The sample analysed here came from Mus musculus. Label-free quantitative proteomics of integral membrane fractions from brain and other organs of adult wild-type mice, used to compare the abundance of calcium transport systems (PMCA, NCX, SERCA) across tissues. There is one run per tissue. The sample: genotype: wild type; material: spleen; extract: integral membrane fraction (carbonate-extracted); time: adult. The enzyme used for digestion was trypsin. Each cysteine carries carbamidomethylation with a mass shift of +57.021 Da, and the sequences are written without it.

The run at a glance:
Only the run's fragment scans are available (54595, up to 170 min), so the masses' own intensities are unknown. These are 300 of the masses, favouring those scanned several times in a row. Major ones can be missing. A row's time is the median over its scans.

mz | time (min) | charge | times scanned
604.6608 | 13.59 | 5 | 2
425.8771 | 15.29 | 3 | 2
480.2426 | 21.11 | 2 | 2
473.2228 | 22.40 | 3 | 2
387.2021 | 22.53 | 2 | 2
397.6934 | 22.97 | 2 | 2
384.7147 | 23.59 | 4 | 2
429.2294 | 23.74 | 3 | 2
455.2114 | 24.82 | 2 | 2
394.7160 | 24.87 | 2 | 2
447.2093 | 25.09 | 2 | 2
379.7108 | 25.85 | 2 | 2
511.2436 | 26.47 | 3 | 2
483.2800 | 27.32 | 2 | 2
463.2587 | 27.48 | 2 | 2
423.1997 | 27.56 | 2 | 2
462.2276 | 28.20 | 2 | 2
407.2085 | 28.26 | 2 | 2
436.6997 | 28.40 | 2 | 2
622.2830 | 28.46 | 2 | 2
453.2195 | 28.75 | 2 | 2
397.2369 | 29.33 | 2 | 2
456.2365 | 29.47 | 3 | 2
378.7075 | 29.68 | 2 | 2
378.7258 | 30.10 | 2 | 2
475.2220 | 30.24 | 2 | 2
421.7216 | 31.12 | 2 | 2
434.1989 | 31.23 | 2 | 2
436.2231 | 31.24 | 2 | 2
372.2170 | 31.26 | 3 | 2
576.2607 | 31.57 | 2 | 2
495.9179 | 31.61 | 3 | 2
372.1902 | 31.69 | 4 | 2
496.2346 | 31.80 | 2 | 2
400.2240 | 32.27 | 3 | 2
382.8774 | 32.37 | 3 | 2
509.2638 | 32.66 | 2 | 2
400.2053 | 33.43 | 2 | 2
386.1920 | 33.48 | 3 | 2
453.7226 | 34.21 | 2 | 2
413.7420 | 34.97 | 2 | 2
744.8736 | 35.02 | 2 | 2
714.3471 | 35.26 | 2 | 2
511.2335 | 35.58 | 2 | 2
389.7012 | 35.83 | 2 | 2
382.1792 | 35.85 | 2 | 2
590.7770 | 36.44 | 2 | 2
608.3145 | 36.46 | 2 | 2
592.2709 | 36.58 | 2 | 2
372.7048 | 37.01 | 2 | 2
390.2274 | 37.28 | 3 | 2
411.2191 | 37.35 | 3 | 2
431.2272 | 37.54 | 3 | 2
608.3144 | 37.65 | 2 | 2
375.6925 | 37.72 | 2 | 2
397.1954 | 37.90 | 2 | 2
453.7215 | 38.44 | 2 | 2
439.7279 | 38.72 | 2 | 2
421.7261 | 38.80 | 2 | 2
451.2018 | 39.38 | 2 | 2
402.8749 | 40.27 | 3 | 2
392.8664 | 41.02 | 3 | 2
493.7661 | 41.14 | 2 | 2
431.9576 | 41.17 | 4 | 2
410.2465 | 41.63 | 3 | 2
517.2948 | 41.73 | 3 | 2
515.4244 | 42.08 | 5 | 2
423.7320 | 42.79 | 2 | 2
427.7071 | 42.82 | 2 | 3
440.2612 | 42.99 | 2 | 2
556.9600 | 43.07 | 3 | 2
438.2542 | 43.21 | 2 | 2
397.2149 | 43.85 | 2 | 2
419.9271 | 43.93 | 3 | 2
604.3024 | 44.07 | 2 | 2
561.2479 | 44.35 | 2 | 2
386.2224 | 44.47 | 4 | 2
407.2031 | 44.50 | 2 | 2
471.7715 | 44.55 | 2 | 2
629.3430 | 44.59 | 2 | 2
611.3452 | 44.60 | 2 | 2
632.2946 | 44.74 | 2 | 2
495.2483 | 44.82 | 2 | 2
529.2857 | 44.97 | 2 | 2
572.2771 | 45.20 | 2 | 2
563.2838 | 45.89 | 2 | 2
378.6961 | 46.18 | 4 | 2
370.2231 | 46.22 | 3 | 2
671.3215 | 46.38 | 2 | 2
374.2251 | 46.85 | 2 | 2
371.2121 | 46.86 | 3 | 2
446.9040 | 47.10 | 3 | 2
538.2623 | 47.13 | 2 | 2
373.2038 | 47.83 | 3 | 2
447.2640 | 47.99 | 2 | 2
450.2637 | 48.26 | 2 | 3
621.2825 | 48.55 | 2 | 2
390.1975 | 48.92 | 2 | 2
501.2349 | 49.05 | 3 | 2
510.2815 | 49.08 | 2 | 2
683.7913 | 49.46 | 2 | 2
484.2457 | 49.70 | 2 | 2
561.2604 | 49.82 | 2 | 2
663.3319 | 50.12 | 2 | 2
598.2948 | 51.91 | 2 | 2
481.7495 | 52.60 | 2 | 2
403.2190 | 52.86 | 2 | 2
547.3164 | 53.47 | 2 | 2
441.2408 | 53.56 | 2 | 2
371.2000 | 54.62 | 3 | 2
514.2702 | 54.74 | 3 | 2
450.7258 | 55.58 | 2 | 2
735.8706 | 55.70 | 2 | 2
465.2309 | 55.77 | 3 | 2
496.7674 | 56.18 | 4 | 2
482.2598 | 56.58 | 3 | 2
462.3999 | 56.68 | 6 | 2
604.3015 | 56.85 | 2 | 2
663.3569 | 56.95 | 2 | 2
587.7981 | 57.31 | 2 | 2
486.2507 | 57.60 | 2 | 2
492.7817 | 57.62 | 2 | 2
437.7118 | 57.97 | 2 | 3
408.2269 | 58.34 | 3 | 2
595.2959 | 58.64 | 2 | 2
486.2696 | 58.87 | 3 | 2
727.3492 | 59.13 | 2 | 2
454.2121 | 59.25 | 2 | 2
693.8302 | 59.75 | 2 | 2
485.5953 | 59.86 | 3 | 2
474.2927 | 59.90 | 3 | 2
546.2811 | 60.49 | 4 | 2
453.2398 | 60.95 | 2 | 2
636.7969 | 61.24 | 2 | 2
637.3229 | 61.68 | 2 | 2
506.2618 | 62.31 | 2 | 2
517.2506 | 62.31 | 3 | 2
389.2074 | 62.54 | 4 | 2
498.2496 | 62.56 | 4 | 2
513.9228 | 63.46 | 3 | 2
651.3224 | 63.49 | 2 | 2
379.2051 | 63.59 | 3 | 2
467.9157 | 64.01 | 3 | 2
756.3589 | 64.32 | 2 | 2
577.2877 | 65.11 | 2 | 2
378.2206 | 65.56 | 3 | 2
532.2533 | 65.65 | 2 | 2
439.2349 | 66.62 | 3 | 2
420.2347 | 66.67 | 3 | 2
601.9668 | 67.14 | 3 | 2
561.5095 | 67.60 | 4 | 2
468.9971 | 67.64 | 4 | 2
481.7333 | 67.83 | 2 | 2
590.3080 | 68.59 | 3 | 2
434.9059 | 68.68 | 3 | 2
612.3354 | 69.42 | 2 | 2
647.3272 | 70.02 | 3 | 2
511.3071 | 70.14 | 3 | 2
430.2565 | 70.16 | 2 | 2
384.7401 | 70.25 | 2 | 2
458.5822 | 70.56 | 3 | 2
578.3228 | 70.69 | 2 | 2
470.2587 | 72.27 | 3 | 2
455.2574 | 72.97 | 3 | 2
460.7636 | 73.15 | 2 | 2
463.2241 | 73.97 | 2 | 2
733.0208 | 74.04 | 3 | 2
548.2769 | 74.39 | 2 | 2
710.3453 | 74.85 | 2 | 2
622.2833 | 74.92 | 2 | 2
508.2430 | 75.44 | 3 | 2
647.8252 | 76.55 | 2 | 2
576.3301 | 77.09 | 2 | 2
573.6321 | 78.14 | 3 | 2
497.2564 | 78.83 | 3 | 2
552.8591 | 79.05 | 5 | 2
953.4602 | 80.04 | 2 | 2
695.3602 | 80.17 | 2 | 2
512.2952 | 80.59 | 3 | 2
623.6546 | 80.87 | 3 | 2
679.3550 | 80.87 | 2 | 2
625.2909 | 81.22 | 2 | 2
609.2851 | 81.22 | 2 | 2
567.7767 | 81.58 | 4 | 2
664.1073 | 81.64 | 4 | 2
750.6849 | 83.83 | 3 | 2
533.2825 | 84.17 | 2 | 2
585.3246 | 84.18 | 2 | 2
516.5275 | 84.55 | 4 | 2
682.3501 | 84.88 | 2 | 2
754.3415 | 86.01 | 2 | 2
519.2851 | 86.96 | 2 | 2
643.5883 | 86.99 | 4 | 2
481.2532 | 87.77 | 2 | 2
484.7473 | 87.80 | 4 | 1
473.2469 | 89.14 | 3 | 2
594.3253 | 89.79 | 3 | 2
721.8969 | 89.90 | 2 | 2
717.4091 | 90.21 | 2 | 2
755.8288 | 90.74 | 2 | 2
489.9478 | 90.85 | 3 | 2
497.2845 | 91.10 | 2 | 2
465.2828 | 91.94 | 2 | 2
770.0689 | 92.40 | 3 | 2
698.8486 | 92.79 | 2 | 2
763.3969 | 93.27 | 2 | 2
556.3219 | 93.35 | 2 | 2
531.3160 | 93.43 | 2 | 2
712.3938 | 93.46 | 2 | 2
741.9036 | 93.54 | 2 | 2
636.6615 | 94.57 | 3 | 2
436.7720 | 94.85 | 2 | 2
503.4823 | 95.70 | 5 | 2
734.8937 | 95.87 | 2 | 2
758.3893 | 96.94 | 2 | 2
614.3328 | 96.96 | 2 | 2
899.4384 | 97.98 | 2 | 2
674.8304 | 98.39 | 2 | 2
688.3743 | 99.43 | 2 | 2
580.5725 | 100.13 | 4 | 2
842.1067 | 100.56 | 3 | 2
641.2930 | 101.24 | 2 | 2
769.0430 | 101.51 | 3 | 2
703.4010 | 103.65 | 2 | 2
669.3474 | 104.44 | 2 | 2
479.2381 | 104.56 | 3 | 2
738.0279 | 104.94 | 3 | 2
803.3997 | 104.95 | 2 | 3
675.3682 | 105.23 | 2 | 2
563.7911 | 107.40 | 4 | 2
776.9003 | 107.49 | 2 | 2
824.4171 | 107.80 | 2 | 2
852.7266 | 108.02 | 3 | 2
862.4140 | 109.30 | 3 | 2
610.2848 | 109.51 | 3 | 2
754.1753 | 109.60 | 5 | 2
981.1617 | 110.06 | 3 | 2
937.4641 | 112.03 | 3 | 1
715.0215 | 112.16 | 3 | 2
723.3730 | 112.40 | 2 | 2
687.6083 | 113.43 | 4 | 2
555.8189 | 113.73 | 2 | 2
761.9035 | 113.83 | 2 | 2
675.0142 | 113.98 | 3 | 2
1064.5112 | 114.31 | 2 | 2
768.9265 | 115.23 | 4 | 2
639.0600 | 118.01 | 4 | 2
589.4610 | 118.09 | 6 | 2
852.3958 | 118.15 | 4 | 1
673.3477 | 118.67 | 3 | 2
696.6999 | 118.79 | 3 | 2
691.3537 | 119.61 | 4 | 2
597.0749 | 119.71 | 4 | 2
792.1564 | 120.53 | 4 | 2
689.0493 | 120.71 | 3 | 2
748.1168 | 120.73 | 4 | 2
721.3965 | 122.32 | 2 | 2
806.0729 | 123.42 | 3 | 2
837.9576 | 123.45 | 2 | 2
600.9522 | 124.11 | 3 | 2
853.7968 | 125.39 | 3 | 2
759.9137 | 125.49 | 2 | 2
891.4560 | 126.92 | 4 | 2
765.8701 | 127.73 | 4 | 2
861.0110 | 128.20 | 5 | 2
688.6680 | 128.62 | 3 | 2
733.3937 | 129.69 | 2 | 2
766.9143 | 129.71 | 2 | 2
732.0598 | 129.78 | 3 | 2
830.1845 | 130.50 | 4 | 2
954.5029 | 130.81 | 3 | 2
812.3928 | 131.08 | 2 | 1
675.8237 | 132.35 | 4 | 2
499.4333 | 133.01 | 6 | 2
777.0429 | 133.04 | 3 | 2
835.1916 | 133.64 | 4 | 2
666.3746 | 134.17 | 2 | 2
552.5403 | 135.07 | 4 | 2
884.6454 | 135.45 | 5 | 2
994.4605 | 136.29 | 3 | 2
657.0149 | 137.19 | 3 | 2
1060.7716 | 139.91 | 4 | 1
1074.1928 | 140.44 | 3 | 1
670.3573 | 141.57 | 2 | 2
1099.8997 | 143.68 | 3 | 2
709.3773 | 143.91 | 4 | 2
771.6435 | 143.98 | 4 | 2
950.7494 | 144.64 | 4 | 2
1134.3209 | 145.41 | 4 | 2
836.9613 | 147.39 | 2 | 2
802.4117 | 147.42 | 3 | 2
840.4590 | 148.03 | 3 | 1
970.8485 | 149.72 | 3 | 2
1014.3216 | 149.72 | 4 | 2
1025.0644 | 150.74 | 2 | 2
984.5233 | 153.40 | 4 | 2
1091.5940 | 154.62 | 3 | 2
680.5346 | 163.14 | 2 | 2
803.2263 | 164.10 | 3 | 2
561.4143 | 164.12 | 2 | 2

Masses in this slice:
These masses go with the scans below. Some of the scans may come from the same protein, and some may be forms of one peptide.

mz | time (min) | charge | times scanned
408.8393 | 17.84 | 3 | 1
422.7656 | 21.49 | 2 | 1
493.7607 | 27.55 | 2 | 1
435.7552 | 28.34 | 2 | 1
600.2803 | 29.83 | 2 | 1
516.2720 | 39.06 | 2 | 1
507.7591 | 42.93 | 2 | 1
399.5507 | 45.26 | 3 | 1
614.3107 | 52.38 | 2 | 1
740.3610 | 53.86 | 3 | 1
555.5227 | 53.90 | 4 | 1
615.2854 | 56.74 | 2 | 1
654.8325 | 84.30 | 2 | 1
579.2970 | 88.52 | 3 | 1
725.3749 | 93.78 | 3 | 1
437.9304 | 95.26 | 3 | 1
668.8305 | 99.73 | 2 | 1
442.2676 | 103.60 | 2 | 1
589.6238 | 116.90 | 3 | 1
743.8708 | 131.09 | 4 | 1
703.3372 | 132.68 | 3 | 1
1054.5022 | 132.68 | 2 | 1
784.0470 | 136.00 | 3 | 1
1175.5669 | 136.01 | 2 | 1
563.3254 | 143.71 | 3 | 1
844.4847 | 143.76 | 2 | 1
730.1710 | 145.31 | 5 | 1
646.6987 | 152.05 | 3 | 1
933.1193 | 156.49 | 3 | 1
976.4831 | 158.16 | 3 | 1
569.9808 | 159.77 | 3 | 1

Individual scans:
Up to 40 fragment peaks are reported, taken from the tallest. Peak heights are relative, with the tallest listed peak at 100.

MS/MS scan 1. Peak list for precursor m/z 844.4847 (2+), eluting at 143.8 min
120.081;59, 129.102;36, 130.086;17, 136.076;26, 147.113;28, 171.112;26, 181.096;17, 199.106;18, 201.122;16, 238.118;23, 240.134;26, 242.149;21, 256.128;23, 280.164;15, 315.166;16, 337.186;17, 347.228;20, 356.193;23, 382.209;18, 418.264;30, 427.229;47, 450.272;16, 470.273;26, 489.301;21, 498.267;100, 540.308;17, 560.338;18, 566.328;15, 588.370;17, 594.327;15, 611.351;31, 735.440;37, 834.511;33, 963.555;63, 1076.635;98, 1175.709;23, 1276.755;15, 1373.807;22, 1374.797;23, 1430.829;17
Peak annotations:
- y1, 147.11
- y5, 588.37
- y6, 735.44
- y7, 834.51
- y8, 963.56
- y9, 1076.64
- y10, 1175.71
- y11, 1276.76
- y12, 1373.81
- y13, 1430.83
- b4, 315.17
- y1-H2O, 129.10
- y1-NH3, 130.09
- b3-H2O, 240.13
- b7-H2O, 594.33
- internal IG, 171.11
- internal PT-H2O, 181.10
- internal PT, 199.11
- internal SI, 201.12
- internal GPT-H2O, 238.12
- internal GPT, 256.13
- internal PTVLE, 540.31
- Imm-F, 120.08
Plausible peptides:
1) GSIGPTVLEVFNTLLK (confidence 99%)

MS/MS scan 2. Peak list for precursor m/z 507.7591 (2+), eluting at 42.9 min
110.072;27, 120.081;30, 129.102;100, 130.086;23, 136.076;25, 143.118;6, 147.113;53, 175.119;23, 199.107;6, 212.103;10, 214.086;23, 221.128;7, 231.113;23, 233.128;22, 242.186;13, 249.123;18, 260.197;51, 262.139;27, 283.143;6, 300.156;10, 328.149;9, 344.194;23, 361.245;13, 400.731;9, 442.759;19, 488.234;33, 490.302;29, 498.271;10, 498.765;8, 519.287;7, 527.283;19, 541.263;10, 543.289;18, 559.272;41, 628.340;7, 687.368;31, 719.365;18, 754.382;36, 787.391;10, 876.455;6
Peak annotations:
- y1, 147.11
- y2, 262.14
- y4, 488.23
- y5, 559.27
- y6, 687.37
- y7^2+, 400.73
- b3, 328.15
- b5, 527.28
- y1-H2O, 129.10
- y1-NH3, 130.09
- y5-H2O, 541.26
- a3, 300.16
Plausible peptides:
1) [Formyl]-ADIKAPEDK (confidence 90%)

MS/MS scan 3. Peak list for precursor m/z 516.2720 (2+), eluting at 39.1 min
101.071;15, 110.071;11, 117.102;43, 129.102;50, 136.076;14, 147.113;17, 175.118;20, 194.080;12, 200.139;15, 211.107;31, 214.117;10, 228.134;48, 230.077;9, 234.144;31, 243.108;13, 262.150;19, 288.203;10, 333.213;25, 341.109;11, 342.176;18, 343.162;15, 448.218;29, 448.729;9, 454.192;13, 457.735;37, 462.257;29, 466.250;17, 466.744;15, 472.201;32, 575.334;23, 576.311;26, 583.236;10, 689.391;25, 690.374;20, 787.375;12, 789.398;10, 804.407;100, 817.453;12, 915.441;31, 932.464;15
Peak annotations:
- y1, 147.11
- y2, 234.14
- y3, 333.21
- y4, 462.26
- y5, 575.33
- y6, 690.37
- y7, 804.41
- y8, 932.46
- y8^2+, 466.74
- b2, 228.13
- b3, 342.18
- y1-H2O, 129.10
- y7-NH3, 787.38
- y8-NH3, 915.44
- y8-H2O^2+, 457.74
- b2-NH3, 211.11
- a2, 200.14
- internal ND, 230.08
- internal QN, 243.11
- internal NDL, 343.16
- internal NDLE, 472.20
- Imm-Q, 101.07
Plausible peptides:
1) VQNDLEVSK (confidence 99%)

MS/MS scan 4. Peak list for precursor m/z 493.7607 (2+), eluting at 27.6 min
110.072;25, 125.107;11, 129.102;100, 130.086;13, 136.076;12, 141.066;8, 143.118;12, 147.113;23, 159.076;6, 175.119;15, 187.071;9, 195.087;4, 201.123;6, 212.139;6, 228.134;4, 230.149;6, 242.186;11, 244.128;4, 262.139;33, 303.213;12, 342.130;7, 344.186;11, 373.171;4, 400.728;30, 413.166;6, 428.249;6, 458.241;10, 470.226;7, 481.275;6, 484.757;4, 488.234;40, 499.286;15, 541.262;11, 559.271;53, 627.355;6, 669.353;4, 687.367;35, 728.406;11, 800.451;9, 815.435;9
Compared with scan 2, the neutral mass is about 28.00 Da lighter. The peaks in common include scan 2's y1, y2, y4, y5, y6 and y7^2+. Shifted by that mass: that scan's b5 to 499.29.
Peak annotations:
- y1, 147.11
- y2, 262.14
- y4, 488.23
- y5, 559.27
- y6, 687.37
- y6^2+, 344.19
- y7, 800.45
- y7^2+, 400.73
- y8^2+, 458.24
- b2, 187.07
- b4, 428.25
- b5, 499.29
- y1-H2O, 129.10
- y1-NH3, 130.09
- y2-H2O, 244.13
- y3-H2O, 373.17
- y4-H2O, 470.23
- y5-H2O, 541.26
- y6-H2O, 669.35
- b5-H2O, 481.28
- a2, 159.08
- parent-H2O^2+, 484.76
- internal IK, 242.19
- internal PED, 342.13
- internal APED, 413.17
Plausible peptides:
1) ADIKAPEDK (confidence 99%)

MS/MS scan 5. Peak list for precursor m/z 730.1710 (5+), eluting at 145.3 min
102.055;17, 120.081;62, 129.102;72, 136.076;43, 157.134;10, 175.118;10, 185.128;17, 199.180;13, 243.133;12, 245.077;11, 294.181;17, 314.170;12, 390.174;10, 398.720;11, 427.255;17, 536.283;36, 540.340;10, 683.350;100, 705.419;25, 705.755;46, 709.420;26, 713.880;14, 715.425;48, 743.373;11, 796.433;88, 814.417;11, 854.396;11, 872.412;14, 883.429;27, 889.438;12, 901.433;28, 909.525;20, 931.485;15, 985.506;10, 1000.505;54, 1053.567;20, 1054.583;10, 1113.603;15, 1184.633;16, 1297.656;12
Peak annotations:
- y2, 294.18
- y4, 536.28
- y5, 683.35
- y6, 796.43
- y6^2+, 398.72
- y7, 909.53
- y9, 1053.57
- y11, 1297.66
- b7, 743.37
- b8, 814.42
- b9, 901.43
- b10, 1000.51
- b11, 1113.60
- b12, 1184.63
- b14^2+, 713.88
- y1-H2O, 129.10
- b9-H2O, 883.43
- internal IA-CO, 157.13
- internal IA, 185.13
- internal LE, 243.13
- internal DE, 245.08
- internal ALE, 314.17
- internal FNQ, 390.17
- internal IALE, 427.26
- Imm-E, 102.06
- Imm-F, 120.08
- Imm-Y, 136.08
Plausible peptides:
1) KPPTFGDASVIALELLNSGYEFDEGSIIFNQFK (confidence 90%)

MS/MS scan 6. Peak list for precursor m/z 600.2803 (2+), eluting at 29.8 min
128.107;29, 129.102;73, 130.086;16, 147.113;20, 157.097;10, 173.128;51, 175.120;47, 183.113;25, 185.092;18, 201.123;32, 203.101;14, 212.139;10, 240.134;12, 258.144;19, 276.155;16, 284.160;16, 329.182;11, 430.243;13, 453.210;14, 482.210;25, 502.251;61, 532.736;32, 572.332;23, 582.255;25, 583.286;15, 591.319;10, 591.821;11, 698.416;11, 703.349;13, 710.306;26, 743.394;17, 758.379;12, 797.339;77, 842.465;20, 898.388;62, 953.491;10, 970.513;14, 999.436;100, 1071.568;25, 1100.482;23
Peak annotations:
- y1, 175.12
- y3, 453.21
- y4, 582.26
- y5, 710.31
- y6, 797.34
- y7, 898.39
- y8, 999.44
- y9, 1100.48
- b2, 201.12
- b2-H2O, 183.11
- b3-H2O, 284.16
- a2, 173.13
- internal TT-H2O, 185.09
- internal TT, 203.10
Plausible peptides:
1) VTTTSQEYDR (confidence 99%)
Likely co-fragmented peptide: KTQVLQPEEK, 2+, precursor 600.33. Ions: y1 147.11, y2 276.16, y4 502.25, b6 698.42, y6 743.39, y7 842.47, y8 970.51, y9 1071.57

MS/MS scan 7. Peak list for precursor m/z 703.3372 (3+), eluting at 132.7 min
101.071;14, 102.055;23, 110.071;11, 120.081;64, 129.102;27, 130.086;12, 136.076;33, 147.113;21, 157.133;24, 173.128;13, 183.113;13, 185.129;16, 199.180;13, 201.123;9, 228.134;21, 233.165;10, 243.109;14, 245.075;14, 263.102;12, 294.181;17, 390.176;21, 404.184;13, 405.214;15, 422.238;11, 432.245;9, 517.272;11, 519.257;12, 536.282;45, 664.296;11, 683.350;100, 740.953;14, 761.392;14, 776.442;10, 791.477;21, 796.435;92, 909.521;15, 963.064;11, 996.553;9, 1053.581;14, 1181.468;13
Compared with scan 5, this peptide measures about 1538.83 Da lighter. Shared peaks include that scan's y2, y4, y5, y6, y7 and y9.
Peak annotations:
- y1, 147.11
- y2, 294.18
- y3, 422.24
- y4, 536.28
- y5, 683.35
- y6, 796.44
- y7, 909.52
- y8, 996.55
- y9, 1053.58
- b2, 228.13
- b6, 664.30
- y1-H2O, 129.10
- y1-NH3, 130.09
- y3-NH3, 405.21
- y4-NH3, 519.26
- b11-H2O, 1181.47
- internal SI-CO, 173.13
- internal SI-H2O, 183.11
- internal SI, 201.12
- internal NQ, 243.11
- internal DE, 245.08
- internal FD, 263.10
- internal FNQ, 390.18
- Imm-Q, 101.07
- Imm-E, 102.06
- Imm-F, 120.08
- Imm-Y, 136.08
Plausible peptides:
1) LNSGYEFDEGSIIFNQFK (confidence 99%)

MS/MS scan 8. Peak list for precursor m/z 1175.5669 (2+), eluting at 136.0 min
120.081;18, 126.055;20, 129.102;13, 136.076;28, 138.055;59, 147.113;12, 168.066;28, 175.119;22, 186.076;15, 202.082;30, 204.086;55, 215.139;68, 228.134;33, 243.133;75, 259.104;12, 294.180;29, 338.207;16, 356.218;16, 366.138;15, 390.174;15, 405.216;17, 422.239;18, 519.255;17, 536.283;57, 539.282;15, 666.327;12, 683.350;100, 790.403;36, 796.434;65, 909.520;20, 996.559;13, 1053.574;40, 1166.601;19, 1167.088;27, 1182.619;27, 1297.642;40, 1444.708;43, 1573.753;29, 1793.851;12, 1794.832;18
Compared with scan 7, this peptide measures about 242.13 Da heavier. The peaks in common include scan 7's y2, y3, y4, y5, y6, y7, y8 and y9.
Peak annotations:
- y1, 147.11
- y2, 294.18
- y3, 422.24
- y4, 536.28
- y5, 683.35
- y6, 796.43
- y7, 909.52
- y8, 996.56
- y9, 1053.57
- y10, 1182.62
- y11, 1297.64
- y12, 1444.71
- y13, 1573.75
- y15, 1793.85
- b2, 243.13
- b3, 356.22
- y1-H2O, 129.10
- y3-NH3, 405.22
- y4-NH3, 519.26
- y5-NH3, 666.33
- b3-H2O, 338.21
- b5-H2O, 539.28
- a2, 215.14
- internal NS, 202.08
- internal LN, 228.13
- internal NSG, 259.10
- internal FNQ, 390.17
- Imm-F, 120.08
- Imm-Y, 136.08
Plausible peptides:
1) ELLNSGYEFDEGSIIFNQFK (confidence 99%)

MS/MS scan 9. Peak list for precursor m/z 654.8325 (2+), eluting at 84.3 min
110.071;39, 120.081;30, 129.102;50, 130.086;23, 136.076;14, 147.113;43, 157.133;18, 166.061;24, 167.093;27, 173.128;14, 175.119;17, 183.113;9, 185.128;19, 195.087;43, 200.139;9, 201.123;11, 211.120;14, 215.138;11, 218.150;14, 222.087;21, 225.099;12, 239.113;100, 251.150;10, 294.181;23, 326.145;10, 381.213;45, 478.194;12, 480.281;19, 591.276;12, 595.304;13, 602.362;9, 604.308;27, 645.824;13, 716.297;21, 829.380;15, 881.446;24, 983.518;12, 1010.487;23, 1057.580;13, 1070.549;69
Peak annotations:
- y1, 147.11
- y2, 294.18
- y3, 381.21
- y4, 480.28
- y8, 983.52
- y9, 1070.55
- y10^2+, 604.31
- b2, 239.11
- b3, 326.15
- b6, 716.30
- b7, 829.38
- y1-H2O, 129.10
- y1-NH3, 130.09
- y10-H2O^2+, 595.30
- a2, 211.12
- parent-H2O^2+, 645.82
- internal HS, 225.10
- internal SDQF, 478.19
- Imm-H, 110.07
- Imm-F, 120.08
Plausible peptides:
1) THSDQFLVSFK (confidence 99%)

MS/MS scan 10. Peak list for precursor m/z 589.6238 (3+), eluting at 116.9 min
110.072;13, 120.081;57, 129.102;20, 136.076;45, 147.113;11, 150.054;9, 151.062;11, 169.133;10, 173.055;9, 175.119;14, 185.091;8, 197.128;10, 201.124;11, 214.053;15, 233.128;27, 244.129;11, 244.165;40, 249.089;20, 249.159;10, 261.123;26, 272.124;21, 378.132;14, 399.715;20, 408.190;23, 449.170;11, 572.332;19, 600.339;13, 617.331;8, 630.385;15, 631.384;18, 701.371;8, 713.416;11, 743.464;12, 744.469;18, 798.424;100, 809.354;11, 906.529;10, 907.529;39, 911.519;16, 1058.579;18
Peak annotations:
- y1, 175.12
- y4, 572.33
- y5, 701.37
- y6, 798.42
- y6^2+, 399.72
- y7, 911.52
- y8, 1058.58
- b2, 249.09
- b3, 378.13
- b4, 449.17
- b2-CH4SO, 185.09
- internal PY-CO, 233.13
- internal PY, 261.12
- internal PYF, 408.19
- Imm-H, 110.07
- Imm-F, 120.08
- Imm-Y, 136.08
Plausible peptides:
1) TM[Oxidation]EAPYFLPEHIFR (confidence 99%)
Likely co-fragmented peptide: DGVYILDLAAK, 2+, precursor 589.33. Ions: y1 147.11, b2 173.06, b3 272.12, y6 630.39, y7 743.46, y8 906.53

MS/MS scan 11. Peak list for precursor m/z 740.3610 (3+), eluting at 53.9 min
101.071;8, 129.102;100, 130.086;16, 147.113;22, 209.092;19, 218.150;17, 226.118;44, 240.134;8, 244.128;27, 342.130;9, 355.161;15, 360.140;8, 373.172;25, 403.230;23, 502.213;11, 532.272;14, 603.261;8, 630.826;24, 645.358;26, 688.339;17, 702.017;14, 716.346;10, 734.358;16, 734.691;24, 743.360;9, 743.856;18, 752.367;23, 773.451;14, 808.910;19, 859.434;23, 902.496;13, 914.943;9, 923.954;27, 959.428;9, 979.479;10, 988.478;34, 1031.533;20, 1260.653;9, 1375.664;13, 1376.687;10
Peak annotations:
- y1, 147.11
- y2, 218.15
- y5, 403.23
- y6, 532.27
- y7, 645.36
- y8, 773.45
- y9, 902.50
- y10, 1031.53
- y12, 1260.65
- y12^2+, 630.83
- y13, 1375.66
- y13^2+, 688.34
- y14^2+, 752.37
- y15^2+, 808.91
- y16^2+, 859.43
- y17^2+, 923.95
- y18^2+, 988.48
- y19^3+, 702.02
- b2, 244.13
- b3, 373.17
- b4, 502.21
- b5, 603.26
- b6, 716.35
- b8, 959.43
- y1-H2O, 129.10
- y1-NH3, 130.09
- y14-H2O^2+, 743.36
- y14-NH3^2+, 743.86
- y17-H2O^2+, 914.94
- y18-H2O^2+, 979.48
- b2-H2O, 226.12
- b3-H2O, 355.16
- parent-H2O^3+, 734.36
- parent-NH3^3+, 734.69
- internal EET-H2O, 342.13
- internal EET, 360.14
- Imm-Q, 101.07
Plausible peptides:
1) DKEETIQDTQEEKLEGGAAK (confidence 99%)

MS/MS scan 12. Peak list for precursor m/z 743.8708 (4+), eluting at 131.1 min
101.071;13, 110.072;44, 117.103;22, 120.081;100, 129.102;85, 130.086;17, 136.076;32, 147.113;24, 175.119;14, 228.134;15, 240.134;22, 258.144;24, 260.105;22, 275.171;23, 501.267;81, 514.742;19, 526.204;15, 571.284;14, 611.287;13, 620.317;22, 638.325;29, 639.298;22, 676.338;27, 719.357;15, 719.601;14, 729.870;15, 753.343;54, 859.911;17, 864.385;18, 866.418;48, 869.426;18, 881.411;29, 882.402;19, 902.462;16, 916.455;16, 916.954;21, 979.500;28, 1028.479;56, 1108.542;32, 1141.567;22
Peak annotations:
- y1, 147.11
- y2, 275.17
- y4, 501.27
- y5, 638.33
- y7, 881.41
- y8, 1028.48
- y8^2+, 514.74
- y9, 1141.57
- y9^2+, 571.28
- y12^2+, 729.87
- b2, 260.11
- b4, 526.20
- b5, 639.30
- b6, 753.34
- b7, 866.42
- b8, 979.50
- b9, 1108.54
- b11^2+, 676.34
- b14^2+, 859.91
- b15^2+, 916.46
- y1-H2O, 129.10
- y1-NH3, 130.09
- y2-NH3, 258.14
- y5-H2O, 620.32
- y7-NH3, 864.39
- internal LN, 228.13
- Imm-Q, 101.07
- Imm-H, 110.07
- Imm-F, 120.08
- Imm-Y, 136.08
- b15^2+ isotope, 916.95
Plausible peptides:
1) VCEHLNLLEKDYFGLLFQDHPEQK (confidence 99%)

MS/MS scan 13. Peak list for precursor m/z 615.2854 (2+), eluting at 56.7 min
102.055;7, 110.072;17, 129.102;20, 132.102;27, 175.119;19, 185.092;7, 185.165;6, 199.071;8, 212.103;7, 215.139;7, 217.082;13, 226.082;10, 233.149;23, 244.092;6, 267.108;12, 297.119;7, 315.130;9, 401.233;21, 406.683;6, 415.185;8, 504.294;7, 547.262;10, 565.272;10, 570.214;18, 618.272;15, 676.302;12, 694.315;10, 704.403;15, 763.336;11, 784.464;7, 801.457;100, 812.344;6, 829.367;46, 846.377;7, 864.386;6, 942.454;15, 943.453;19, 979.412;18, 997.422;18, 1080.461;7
Peak annotations:
- y1, 132.10
- y2, 233.15
- b2, 244.09
- b3, 315.13
- b5, 565.27
- b6, 694.32
- b9, 997.42
- y2-H2O, 215.14
- b2-H2O, 226.08
- b3-H2O, 297.12
- b5-H2O, 547.26
- b6-H2O, 676.30
- b7-H2O, 763.34
- b8-H2O, 864.39
- b9-H2O, 979.41
- b10-H2O, 1080.46
- a1, 102.06
- Imm-H, 110.07
Plausible peptides:
1) ENAIHESTDTL (confidence 99%)

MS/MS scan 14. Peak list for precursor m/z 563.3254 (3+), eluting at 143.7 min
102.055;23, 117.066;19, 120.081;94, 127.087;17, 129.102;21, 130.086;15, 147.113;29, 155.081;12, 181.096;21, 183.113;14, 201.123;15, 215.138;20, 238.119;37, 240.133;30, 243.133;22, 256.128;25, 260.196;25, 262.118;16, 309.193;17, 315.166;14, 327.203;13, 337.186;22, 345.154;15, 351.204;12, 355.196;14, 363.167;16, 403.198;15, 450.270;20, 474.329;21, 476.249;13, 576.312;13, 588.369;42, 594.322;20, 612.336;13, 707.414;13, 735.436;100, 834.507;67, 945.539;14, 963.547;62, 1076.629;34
Same neutral mass as scan 1, at another charge and at about the same time. Shared peaks include scan 1's b4, y1, y5, y6, y7, y8 and y9.
Peak annotations:
- y1, 147.11
- y2, 260.20
- y4, 474.33
- y5, 588.37
- y6, 735.44
- y7, 834.51
- y8, 963.55
- y9, 1076.63
- b4, 315.17
- b7, 612.34
- y1-H2O, 129.10
- y1-NH3, 130.09
- y8-H2O, 945.54
- b3-H2O, 240.13
- b7-H2O, 594.32
- b8-H2O, 707.41
- a2, 117.07
- internal GP-CO, 127.09
- internal GP, 155.08
- internal SI-H2O, 183.11
- internal SI, 201.12
- internal TL, 215.14
- internal GPT-H2O, 238.12
- internal LE, 243.13
- internal GPT, 256.13
- internal FN, 262.12
- internal FNT-H2O, 345.15
- internal SIGP, 355.20
- internal FNT, 363.17
- internal FNTL, 476.25
- Imm-E, 102.06
- Imm-F, 120.08
Plausible peptides:
1) GSIGPTVLEVFNTLLK (confidence 99%)

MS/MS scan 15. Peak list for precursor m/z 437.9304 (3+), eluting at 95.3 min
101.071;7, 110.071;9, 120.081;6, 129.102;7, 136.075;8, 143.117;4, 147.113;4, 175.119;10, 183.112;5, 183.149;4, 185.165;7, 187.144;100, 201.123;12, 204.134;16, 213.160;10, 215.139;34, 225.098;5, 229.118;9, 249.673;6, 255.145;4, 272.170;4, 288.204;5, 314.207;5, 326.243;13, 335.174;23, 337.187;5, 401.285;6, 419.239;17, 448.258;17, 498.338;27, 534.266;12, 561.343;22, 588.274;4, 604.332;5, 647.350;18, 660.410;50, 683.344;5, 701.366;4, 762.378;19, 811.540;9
Peak annotations:
- y1, 175.12
- y2, 288.20
- y3, 401.29
- y4, 498.34
- y4^2+, 249.67
- y7, 811.54
- b5, 588.27
- b6, 701.37
- b6-H2O, 683.34
- Imm-H, 110.07
- Imm-Y, 136.08
Plausible peptides:
1) IYSHSLLPIIR (confidence 99%)

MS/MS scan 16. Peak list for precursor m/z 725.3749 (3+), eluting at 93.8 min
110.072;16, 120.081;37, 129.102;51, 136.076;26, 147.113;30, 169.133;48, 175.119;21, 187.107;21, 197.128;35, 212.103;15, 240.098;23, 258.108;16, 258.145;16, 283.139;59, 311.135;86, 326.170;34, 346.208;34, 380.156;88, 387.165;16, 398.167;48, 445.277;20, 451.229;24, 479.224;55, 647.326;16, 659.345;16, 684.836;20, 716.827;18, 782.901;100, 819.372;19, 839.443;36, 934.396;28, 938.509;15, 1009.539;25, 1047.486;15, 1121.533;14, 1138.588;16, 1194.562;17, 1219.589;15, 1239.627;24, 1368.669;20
Peak annotations:
- y1, 147.11
- y3, 346.21
- y4, 445.28
- y8, 938.51
- y9, 1009.54
- y10, 1138.59
- y11, 1239.63
- y12, 1368.67
- y12^2+, 684.84
- y14^2+, 782.90
- y15^2+, 839.44
- b3, 240.10
- b4, 311.14
- b5, 398.17
- y1-H2O, 129.10
- y2-NH3, 258.15
- b5-H2O, 380.16
- b6-H2O, 479.22
- b13-NH3, 1219.59
- a3, 212.10
- a4, 283.14
- internal PV-CO, 169.13
- internal SV, 187.11
- internal PV, 197.13
- internal PVE, 326.17
- Imm-H, 110.07
Plausible peptides:
1) [Gln->pyro-Glu]-QAGASVLPVETEAQEHVVAQK (confidence 99%)
Likely co-fragmented peptide: EQFLDGDAWTNR, 2+, precursor 726.33. Ions: y1 175.12, b2 258.11, y5 647.33, y7 819.37, y8 934.40, y9 1047.49

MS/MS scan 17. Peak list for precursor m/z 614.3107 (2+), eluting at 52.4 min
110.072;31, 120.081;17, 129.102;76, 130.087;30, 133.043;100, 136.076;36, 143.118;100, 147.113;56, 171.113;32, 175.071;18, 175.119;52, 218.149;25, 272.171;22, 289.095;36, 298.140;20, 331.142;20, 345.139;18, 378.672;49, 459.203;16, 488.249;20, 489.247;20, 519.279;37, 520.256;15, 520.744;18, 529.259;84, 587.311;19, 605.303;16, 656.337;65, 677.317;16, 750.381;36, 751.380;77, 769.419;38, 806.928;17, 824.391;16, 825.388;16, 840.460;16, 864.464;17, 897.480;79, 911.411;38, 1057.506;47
Peak annotations:
- y1, 147.11
- y2, 218.15
- y5, 519.28
- y6, 656.34
- y7, 769.42
- y8, 840.46
- y9, 897.48
- y10, 1057.51
- y10^2+, 529.26
- b2, 171.11
- b3, 331.14
- b5, 459.20
- b9, 911.41
- y1-H2O, 129.10
- y1-NH3, 130.09
- y10-H2O^2+, 520.26
- y10-NH3^2+, 520.74
- a2, 143.12
- parent-H2O^2+, 605.30
- internal CGA, 289.10
- Imm-H, 110.07
- Imm-C(cam), 133.04
Plausible peptides:
1) GLCGAIHSS[Formyl]VAK (confidence 45%)
2) GLCGAIHS[Formyl]SVAK (confidence 45%)
Localization is not certain.

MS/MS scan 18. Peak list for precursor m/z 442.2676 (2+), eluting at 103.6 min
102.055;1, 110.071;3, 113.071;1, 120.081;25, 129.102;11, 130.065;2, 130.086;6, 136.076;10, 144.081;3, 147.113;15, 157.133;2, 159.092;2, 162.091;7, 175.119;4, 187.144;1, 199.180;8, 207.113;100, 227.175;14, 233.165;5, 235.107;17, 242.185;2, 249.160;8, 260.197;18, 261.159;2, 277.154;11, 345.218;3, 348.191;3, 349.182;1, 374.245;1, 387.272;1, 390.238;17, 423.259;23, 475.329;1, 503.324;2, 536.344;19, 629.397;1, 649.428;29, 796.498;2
Peak annotations:
- y1, 147.11
- y2, 260.20
- y3, 423.26
- y4, 536.34
- y5, 649.43
- y6, 796.50
- b2, 235.11
- b3, 348.19
- y1-H2O, 129.10
- y1-NH3, 130.09
- y2-H2O, 242.19
- y6-NH3^2+, 390.24
- a2, 207.11
- internal II-CO, 199.18
- internal II, 227.18
- internal FI-CO, 233.17
- internal IY-CO, 249.16
- internal FI, 261.16
- internal IY, 277.15
- internal FII, 374.25
- internal IIYL, 503.32
- Imm-F, 120.08
- Imm-Y, 136.08
Plausible peptides:
1) SFIIYLK (confidence 95%)

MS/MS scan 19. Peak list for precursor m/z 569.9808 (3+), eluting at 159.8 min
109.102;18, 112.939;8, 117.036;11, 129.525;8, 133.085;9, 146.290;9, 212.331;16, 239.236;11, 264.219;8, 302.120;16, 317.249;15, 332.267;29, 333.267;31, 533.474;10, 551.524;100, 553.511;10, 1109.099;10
Peak annotations:
- b2, 302.12
Plausible peptides:
1) [Acetyl]-MQLLSLVQHGQGARK (confidence 60%)

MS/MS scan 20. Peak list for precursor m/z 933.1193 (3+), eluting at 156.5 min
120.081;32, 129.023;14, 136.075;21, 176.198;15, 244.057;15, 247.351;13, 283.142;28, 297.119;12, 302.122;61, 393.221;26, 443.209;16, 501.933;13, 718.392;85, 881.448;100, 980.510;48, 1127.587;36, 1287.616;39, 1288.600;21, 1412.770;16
Peak annotations: none made
Plausible peptides: not identified

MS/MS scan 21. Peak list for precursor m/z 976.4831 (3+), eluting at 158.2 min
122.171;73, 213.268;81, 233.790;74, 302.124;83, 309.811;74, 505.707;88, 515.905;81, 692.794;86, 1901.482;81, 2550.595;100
Peak annotations: none made
Plausible peptides:
1) QDDPFGIDLGQQSQRSTPRPSLPMEK (confidence 40%)

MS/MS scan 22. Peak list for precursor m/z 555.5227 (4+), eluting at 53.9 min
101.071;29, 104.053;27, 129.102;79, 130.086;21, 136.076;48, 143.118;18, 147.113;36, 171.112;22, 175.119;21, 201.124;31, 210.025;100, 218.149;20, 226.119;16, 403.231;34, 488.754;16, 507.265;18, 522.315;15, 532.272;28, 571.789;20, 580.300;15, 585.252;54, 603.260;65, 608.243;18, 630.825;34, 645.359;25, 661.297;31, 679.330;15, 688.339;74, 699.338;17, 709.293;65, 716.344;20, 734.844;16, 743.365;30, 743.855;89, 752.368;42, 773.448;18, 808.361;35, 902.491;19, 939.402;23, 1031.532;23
Same neutral mass as scan 11, in a different charge state and at about the same time. The peaks in common include that scan's y6, y7, y8, y9, y10, y12^2+, y13^2+ and y14^2+.
Peak annotations:
- y1, 147.11
- y2, 218.15
- y5, 403.23
- y6, 532.27
- y7, 645.36
- y8, 773.45
- y9, 902.49
- y10, 1031.53
- y11^2+, 580.30
- y12^2+, 630.83
- y13^2+, 688.34
- y14^2+, 752.37
- b5, 603.26
- b6, 716.34
- y1-H2O, 129.10
- y1-NH3, 130.09
- y2-NH3, 201.12
- y10-H2O^2+, 507.27
- y11-NH3^2+, 571.79
- y13-H2O^2+, 679.33
- y14-H2O^2+, 743.37
- y14-NH3^2+, 743.86
- b2-H2O, 226.12
- b5-H2O, 585.25
- Imm-Q, 101.07
Plausible peptides:
1) DKEETIQDTQEEKLEGGAAK (confidence 99%)

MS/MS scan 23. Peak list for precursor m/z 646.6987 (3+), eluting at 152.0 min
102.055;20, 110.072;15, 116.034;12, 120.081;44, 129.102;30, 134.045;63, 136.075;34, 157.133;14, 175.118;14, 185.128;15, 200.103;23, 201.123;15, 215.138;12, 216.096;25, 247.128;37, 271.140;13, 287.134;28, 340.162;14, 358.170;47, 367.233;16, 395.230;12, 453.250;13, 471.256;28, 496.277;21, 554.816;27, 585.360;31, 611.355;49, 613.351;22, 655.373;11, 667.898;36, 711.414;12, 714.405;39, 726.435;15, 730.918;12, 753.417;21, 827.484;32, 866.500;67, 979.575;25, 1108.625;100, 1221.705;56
Peak annotations:
- y1, 134.05
- y2, 247.13
- b4, 395.23
- b5, 496.28
- b7, 753.42
- b8, 866.50
- b9, 979.58
- b10, 1108.63
- b10^2+, 554.82
- b11, 1221.71
- b11^2+, 611.36
- b12^2+, 667.90
- b13^2+, 711.41
- y1-H2O, 116.03
- b14-H2O^2+, 730.92
- a4, 367.23
- internal AL-CO, 157.13
- internal AL, 185.13
- internal GAA, 200.10
- internal IS, 201.12
- internal IT, 215.14
- internal SGA, 216.10
- internal GAAA, 271.14
- internal SGAA, 287.13
- Imm-E, 102.06
Plausible peptides:
1) [Gln->pyro-Glu]-QAVITKELIEIISGAAALD (confidence 99%)

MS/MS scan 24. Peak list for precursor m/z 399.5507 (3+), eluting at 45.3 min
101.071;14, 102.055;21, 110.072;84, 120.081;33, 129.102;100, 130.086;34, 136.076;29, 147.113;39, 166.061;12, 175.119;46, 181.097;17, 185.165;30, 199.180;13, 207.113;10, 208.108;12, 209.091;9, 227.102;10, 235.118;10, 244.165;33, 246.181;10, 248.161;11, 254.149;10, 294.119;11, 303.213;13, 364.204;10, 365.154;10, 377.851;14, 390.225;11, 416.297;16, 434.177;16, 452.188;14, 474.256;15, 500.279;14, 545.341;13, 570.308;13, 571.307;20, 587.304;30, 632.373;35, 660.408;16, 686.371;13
Peak annotations:
- y1, 175.12
- y2, 303.21
- y3, 416.30
- y4, 545.34
- y5, 632.37
- b1, 166.06
- b2, 294.12
- b3, 365.15
- b4, 452.19
- b4-H2O, 434.18
- Imm-Q, 101.07
- Imm-E, 102.06
- Imm-H, 110.07
Plausible peptides:
1) [Formyl]-HQASISELKR (confidence 90%)

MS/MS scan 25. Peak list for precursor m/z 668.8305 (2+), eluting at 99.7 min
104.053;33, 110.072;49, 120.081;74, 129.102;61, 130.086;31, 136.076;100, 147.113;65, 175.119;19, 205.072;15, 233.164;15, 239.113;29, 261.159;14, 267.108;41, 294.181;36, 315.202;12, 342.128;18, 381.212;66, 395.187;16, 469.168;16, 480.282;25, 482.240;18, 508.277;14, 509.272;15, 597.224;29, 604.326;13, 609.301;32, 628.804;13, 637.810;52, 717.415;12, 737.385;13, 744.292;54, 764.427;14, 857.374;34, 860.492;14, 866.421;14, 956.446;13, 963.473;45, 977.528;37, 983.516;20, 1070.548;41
Against scan 9, this peptide measures about 28.00 Da heavier. Recurring here: that scan's y1, y2, y3, y4, y8 and y9. Shifted by that mass: scan 9's b2 to 267.11, b6 to 744.29, b7 to 857.37.
Peak annotations:
- y1, 147.11
- y2, 294.18
- y3, 381.21
- y4, 480.28
- y8, 983.52
- y9, 1070.55
- b2, 267.11
- b4, 469.17
- b5, 597.22
- b6, 744.29
- b7, 857.37
- b8, 956.45
- y1-H2O, 129.10
- y1-NH3, 130.09
- a2, 239.11
- internal FL-CO, 233.16
- internal FL, 261.16
- Imm-H, 110.07
- Imm-F, 120.08
Plausible peptides:
1) [Formyl]-THSDQFLVSFK (confidence 50%)
2) T[Formyl]HSDQFLVSFK (confidence 30%)
Localization is not certain.

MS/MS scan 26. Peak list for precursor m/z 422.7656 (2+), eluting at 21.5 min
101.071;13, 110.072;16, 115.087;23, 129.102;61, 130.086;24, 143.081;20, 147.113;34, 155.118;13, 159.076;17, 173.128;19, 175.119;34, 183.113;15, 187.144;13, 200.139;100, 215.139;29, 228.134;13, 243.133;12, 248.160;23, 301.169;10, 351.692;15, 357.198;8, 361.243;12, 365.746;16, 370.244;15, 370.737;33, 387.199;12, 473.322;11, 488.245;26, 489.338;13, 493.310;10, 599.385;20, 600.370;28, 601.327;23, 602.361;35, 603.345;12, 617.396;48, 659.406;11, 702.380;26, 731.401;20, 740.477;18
Peak annotations:
- y1, 147.11
- y2, 248.16
- y3, 361.24
- y4, 489.34
- y5, 617.40
- y6^2+, 365.75
- b2, 228.13
- y1-H2O, 129.10
- y1-NH3, 130.09
- y5-H2O, 599.39
- y5-NH3, 600.37
- a2, 200.14
- internal IQK, 370.24
- Imm-Q, 101.07
Plausible peptides:
1) NIQKITK (confidence 99%)

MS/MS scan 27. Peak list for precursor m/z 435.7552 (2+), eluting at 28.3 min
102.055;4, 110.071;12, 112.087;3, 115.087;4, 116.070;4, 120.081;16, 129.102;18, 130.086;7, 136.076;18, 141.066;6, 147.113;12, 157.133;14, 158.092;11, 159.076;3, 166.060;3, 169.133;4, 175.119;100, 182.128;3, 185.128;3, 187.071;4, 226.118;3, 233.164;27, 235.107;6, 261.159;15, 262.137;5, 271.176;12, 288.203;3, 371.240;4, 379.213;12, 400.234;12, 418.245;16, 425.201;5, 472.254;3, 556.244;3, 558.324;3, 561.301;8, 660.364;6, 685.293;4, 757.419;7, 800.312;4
Peak annotations:
- y1, 147.11
- y5, 561.30
- y6, 660.36
- y7, 757.42
- y7^2+, 379.21
- y1-H2O, 129.10
- y1-NH3, 130.09
- y4-H2O, 472.25
Plausible peptides:
1) LPVAQSQK (confidence 90%)

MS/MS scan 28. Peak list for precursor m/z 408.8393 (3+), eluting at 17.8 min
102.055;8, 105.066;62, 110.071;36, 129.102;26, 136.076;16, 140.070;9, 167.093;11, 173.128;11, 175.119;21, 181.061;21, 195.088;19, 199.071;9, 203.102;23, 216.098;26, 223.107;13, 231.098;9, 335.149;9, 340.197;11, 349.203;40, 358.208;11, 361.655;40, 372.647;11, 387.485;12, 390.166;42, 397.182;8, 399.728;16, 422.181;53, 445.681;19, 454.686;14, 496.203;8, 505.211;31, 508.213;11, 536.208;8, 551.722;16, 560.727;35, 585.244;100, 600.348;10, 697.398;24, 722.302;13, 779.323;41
Peak annotations:
- y1, 175.12
- y2, 335.15
- y3, 422.18
- y4, 585.24
- y5, 722.30
- y5^2+, 361.66
- y6, 779.32
- y6^2+, 390.17
- y7^2+, 454.69
- y8^2+, 505.21
- b2, 216.10
- b8^2+, 445.68
- y8-H2O^2+, 496.20
- y9-NH3^2+, 560.73
- b2-NH3, 199.07
- internal GH-CO, 167.09
- internal GH, 195.09
- internal TE-CO, 203.10
- internal TE, 231.10
- Imm-E, 102.06
- Imm-H, 110.07
- Imm-Y, 136.08
Plausible peptides:
1) SQTEGHYSCR (confidence 99%)

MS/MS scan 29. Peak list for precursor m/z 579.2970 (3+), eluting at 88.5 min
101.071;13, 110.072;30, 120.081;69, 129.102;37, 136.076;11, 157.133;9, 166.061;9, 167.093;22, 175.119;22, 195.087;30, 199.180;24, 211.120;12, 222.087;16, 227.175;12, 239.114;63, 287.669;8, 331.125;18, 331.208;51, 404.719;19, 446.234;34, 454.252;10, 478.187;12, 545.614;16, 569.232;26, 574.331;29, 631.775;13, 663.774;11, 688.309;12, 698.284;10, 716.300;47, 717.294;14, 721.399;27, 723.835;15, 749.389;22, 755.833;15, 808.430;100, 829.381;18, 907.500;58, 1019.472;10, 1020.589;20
Relative to scan 9, the neutral mass is about 427.22 Da heavier. Recurring here: that scan's b2, b6 and b7. Shifted by that mass: that scan's y1 to 574.33 (y5 here), y2 to 721.40 (y6 here), y3 to 808.43 (y7 here), y4 to 907.50 (y8 here).
Peak annotations:
- y1, 175.12
- y3, 331.21
- y4, 446.23
- y5, 574.33
- y5^2+, 287.67
- y6, 721.40
- y7, 808.43
- y7^2+, 404.72
- y8, 907.50
- y8^2+, 454.25
- y9, 1020.59
- y13^2+, 749.39
- y14^3+, 545.61
- b2, 239.11
- b5, 569.23
- b6, 716.30
- b7, 829.38
- b6-H2O, 698.28
- a2, 211.12
- a6, 688.31
- internal SDQ, 331.13
- Imm-Q, 101.07
- Imm-H, 110.07
- Imm-F, 120.08
Plausible peptides:
1) THSDQFLVSFKDVGR (confidence 99%)

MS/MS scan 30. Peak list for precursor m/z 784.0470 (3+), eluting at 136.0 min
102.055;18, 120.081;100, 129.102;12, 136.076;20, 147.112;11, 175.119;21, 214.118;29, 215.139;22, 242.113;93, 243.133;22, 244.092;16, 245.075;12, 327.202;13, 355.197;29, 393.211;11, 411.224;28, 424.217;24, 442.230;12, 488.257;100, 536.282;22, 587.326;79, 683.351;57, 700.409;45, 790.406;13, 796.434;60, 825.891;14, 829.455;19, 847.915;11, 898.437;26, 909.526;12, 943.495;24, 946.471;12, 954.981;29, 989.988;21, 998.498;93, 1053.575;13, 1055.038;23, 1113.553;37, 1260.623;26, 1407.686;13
The same neutral mass as scan 8, in a different charge state and at about the same time. Shared peaks include scan 8's b2, y1, y4, y5, y6, y7 and y9.
Peak annotations:
- y1, 147.11
- y4, 536.28
- y5, 683.35
- y6, 796.43
- y7, 909.53
- y9, 1053.58
- b2, 243.13
- y1-H2O, 129.10
- a1, 102.06
- a2, 215.14
- Imm-F, 120.08
- Imm-Y, 136.08
Plausible peptides:
1) ELLNSGYEFDEGSIIFNQFK (confidence 90%)

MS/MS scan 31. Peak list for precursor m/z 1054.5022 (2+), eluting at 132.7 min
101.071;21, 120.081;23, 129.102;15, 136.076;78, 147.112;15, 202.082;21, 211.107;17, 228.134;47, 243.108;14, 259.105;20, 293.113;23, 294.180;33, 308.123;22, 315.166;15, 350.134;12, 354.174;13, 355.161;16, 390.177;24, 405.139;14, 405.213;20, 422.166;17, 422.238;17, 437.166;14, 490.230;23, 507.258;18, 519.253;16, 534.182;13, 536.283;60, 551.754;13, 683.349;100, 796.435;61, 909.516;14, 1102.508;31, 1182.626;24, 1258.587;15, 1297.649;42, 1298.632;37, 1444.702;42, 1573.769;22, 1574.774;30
Same neutral mass as scan 7, at another charge and at about the same time. Recurring here: scan 7's b2, y1, y2, y3, y4, y5, y6 and y7.
Peak annotations:
- y1, 147.11
- y2, 294.18
- y3, 422.24
- y4, 536.28
- y5, 683.35
- y6, 796.44
- y7, 909.52
- y10, 1182.63
- y11, 1297.65
- y12, 1444.70
- y13, 1573.77
- b2, 228.13
- b3, 315.17
- y1-H2O, 129.10
- y3-NH3, 405.21
- y4-NH3, 519.25
- b2-NH3, 211.11
- b4-H2O, 354.17
- b4-NH3, 355.16
- internal NS, 202.08
- internal NQ, 243.11
- internal NSG, 259.11
- internal YE, 293.11
- internal SGY, 308.12
- internal GYE, 350.13
- internal FNQ, 390.18
- internal NSGY, 422.17
- internal SGYE, 437.17
- Imm-Q, 101.07
- Imm-F, 120.08
- Imm-Y, 136.08
- y13 isotope, 1574.77
Plausible peptides:
1) LNSGYEFDEGSIIFNQFK (confidence 99%)

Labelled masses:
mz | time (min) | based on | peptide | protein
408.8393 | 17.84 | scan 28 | SQTEGHYSCR | P2ry14
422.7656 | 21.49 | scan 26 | NIQKITK | Atp5f1c
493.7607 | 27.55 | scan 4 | ADIKAPEDK | Atp5f1c
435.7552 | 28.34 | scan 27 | LPVAQSQK | Immt
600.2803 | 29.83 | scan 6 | VTTTSQEYDR | Gak
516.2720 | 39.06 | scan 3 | VQNDLEVSK | P2ry14
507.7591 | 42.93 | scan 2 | [Formyl]-ADIKAPEDK | Atp5f1c
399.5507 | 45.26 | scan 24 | [Formyl]-HQASISELKR | Epb41l2
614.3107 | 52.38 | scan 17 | GLCGAIHSS[Formyl]VAK (site uncertain) | Atp5f1c
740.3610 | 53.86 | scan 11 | DKEETIQDTQEEKLEGGAAK | Epb41l2
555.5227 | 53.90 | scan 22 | DKEETIQDTQEEKLEGGAAK | Epb41l2
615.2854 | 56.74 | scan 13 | ENAIHESTDTL | P2ry14
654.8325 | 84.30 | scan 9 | THSDQFLVSFK | Atp5f1c
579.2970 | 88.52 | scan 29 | THSDQFLVSFKDVGR | Atp5f1c
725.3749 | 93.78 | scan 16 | [Gln->pyro-Glu]-QAGASVLPVETEAQEHVVAQK | Epb41l2
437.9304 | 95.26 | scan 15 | IYSHSLLPIIR | Gart
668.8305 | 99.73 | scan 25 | [Formyl]-THSDQFLVSFK (site uncertain) | Atp5f1c
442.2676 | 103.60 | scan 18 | SFIIYLK | P2ry14
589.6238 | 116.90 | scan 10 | TM[Oxidation]EAPYFLPEHIFR | Efr3a
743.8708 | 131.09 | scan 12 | VCEHLNLLEKDYFGLLFQDHPEQK | Epb41l2
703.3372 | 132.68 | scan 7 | LNSGYEFDEGSIIFNQFK | Atp5f1c
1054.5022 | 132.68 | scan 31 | LNSGYEFDEGSIIFNQFK | Atp5f1c
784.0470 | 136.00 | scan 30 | ELLNSGYEFDEGSIIFNQFK | Atp5f1c
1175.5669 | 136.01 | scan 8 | ELLNSGYEFDEGSIIFNQFK | Atp5f1c
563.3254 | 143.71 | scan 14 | GSIGPTVLEVFNTLLK | Efr3a
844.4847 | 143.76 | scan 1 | GSIGPTVLEVFNTLLK | Efr3a
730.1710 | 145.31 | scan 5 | KPPTFGDASVIALELLNSGYEFDEGSIIFNQFK | Atp5f1c
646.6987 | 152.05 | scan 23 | [Gln->pyro-Glu]-QAVITKELIEIISGAAALD | Atp5f1c
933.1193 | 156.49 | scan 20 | unlabelled | -
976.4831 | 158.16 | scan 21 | QDDPFGIDLGQQSQRSTPRPSLPMEK (only a guess) | Maml2, if the peptide is right
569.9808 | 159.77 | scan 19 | [Acetyl]-MQLLSLVQHGQGARK (uncertain) | Maml2, if the peptide is right

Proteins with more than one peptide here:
- Scans 1, 10 and 14: 2 peptides of Protein EFR3 homolog A (Efr3a, Q8BG67). These scans cover residues 328-343 and 627-640 of its 819 residues.
- Scans 2, 4, 5, 7, 8, 9, 17, 23, 25, 26, 29, 30 and 31: 9 peptides of ATP synthase F(1) complex subunit gamma, mitochondrial (Atp5f1c, Q91VR2). These scans cover residues 40-46, 80-88, 101-112, 144-191 and 280-298 of its 298 residues.
- Scans 3, 13, 18 and 28: 4 peptides of P2Y purinoceptor 14 (P2ry14, Q9ESG6). These scans cover residues 55-61, 259-268, 316-324 and 328-338 of its 338 residues.
- Scans 11, 12, 16, 22 and 24: 4 peptides of Band 4.1-like protein 2 (Epb41l2, O70318). These scans cover residues 165-184, 240-263, 627-636 and 785-805 of its 988 residues.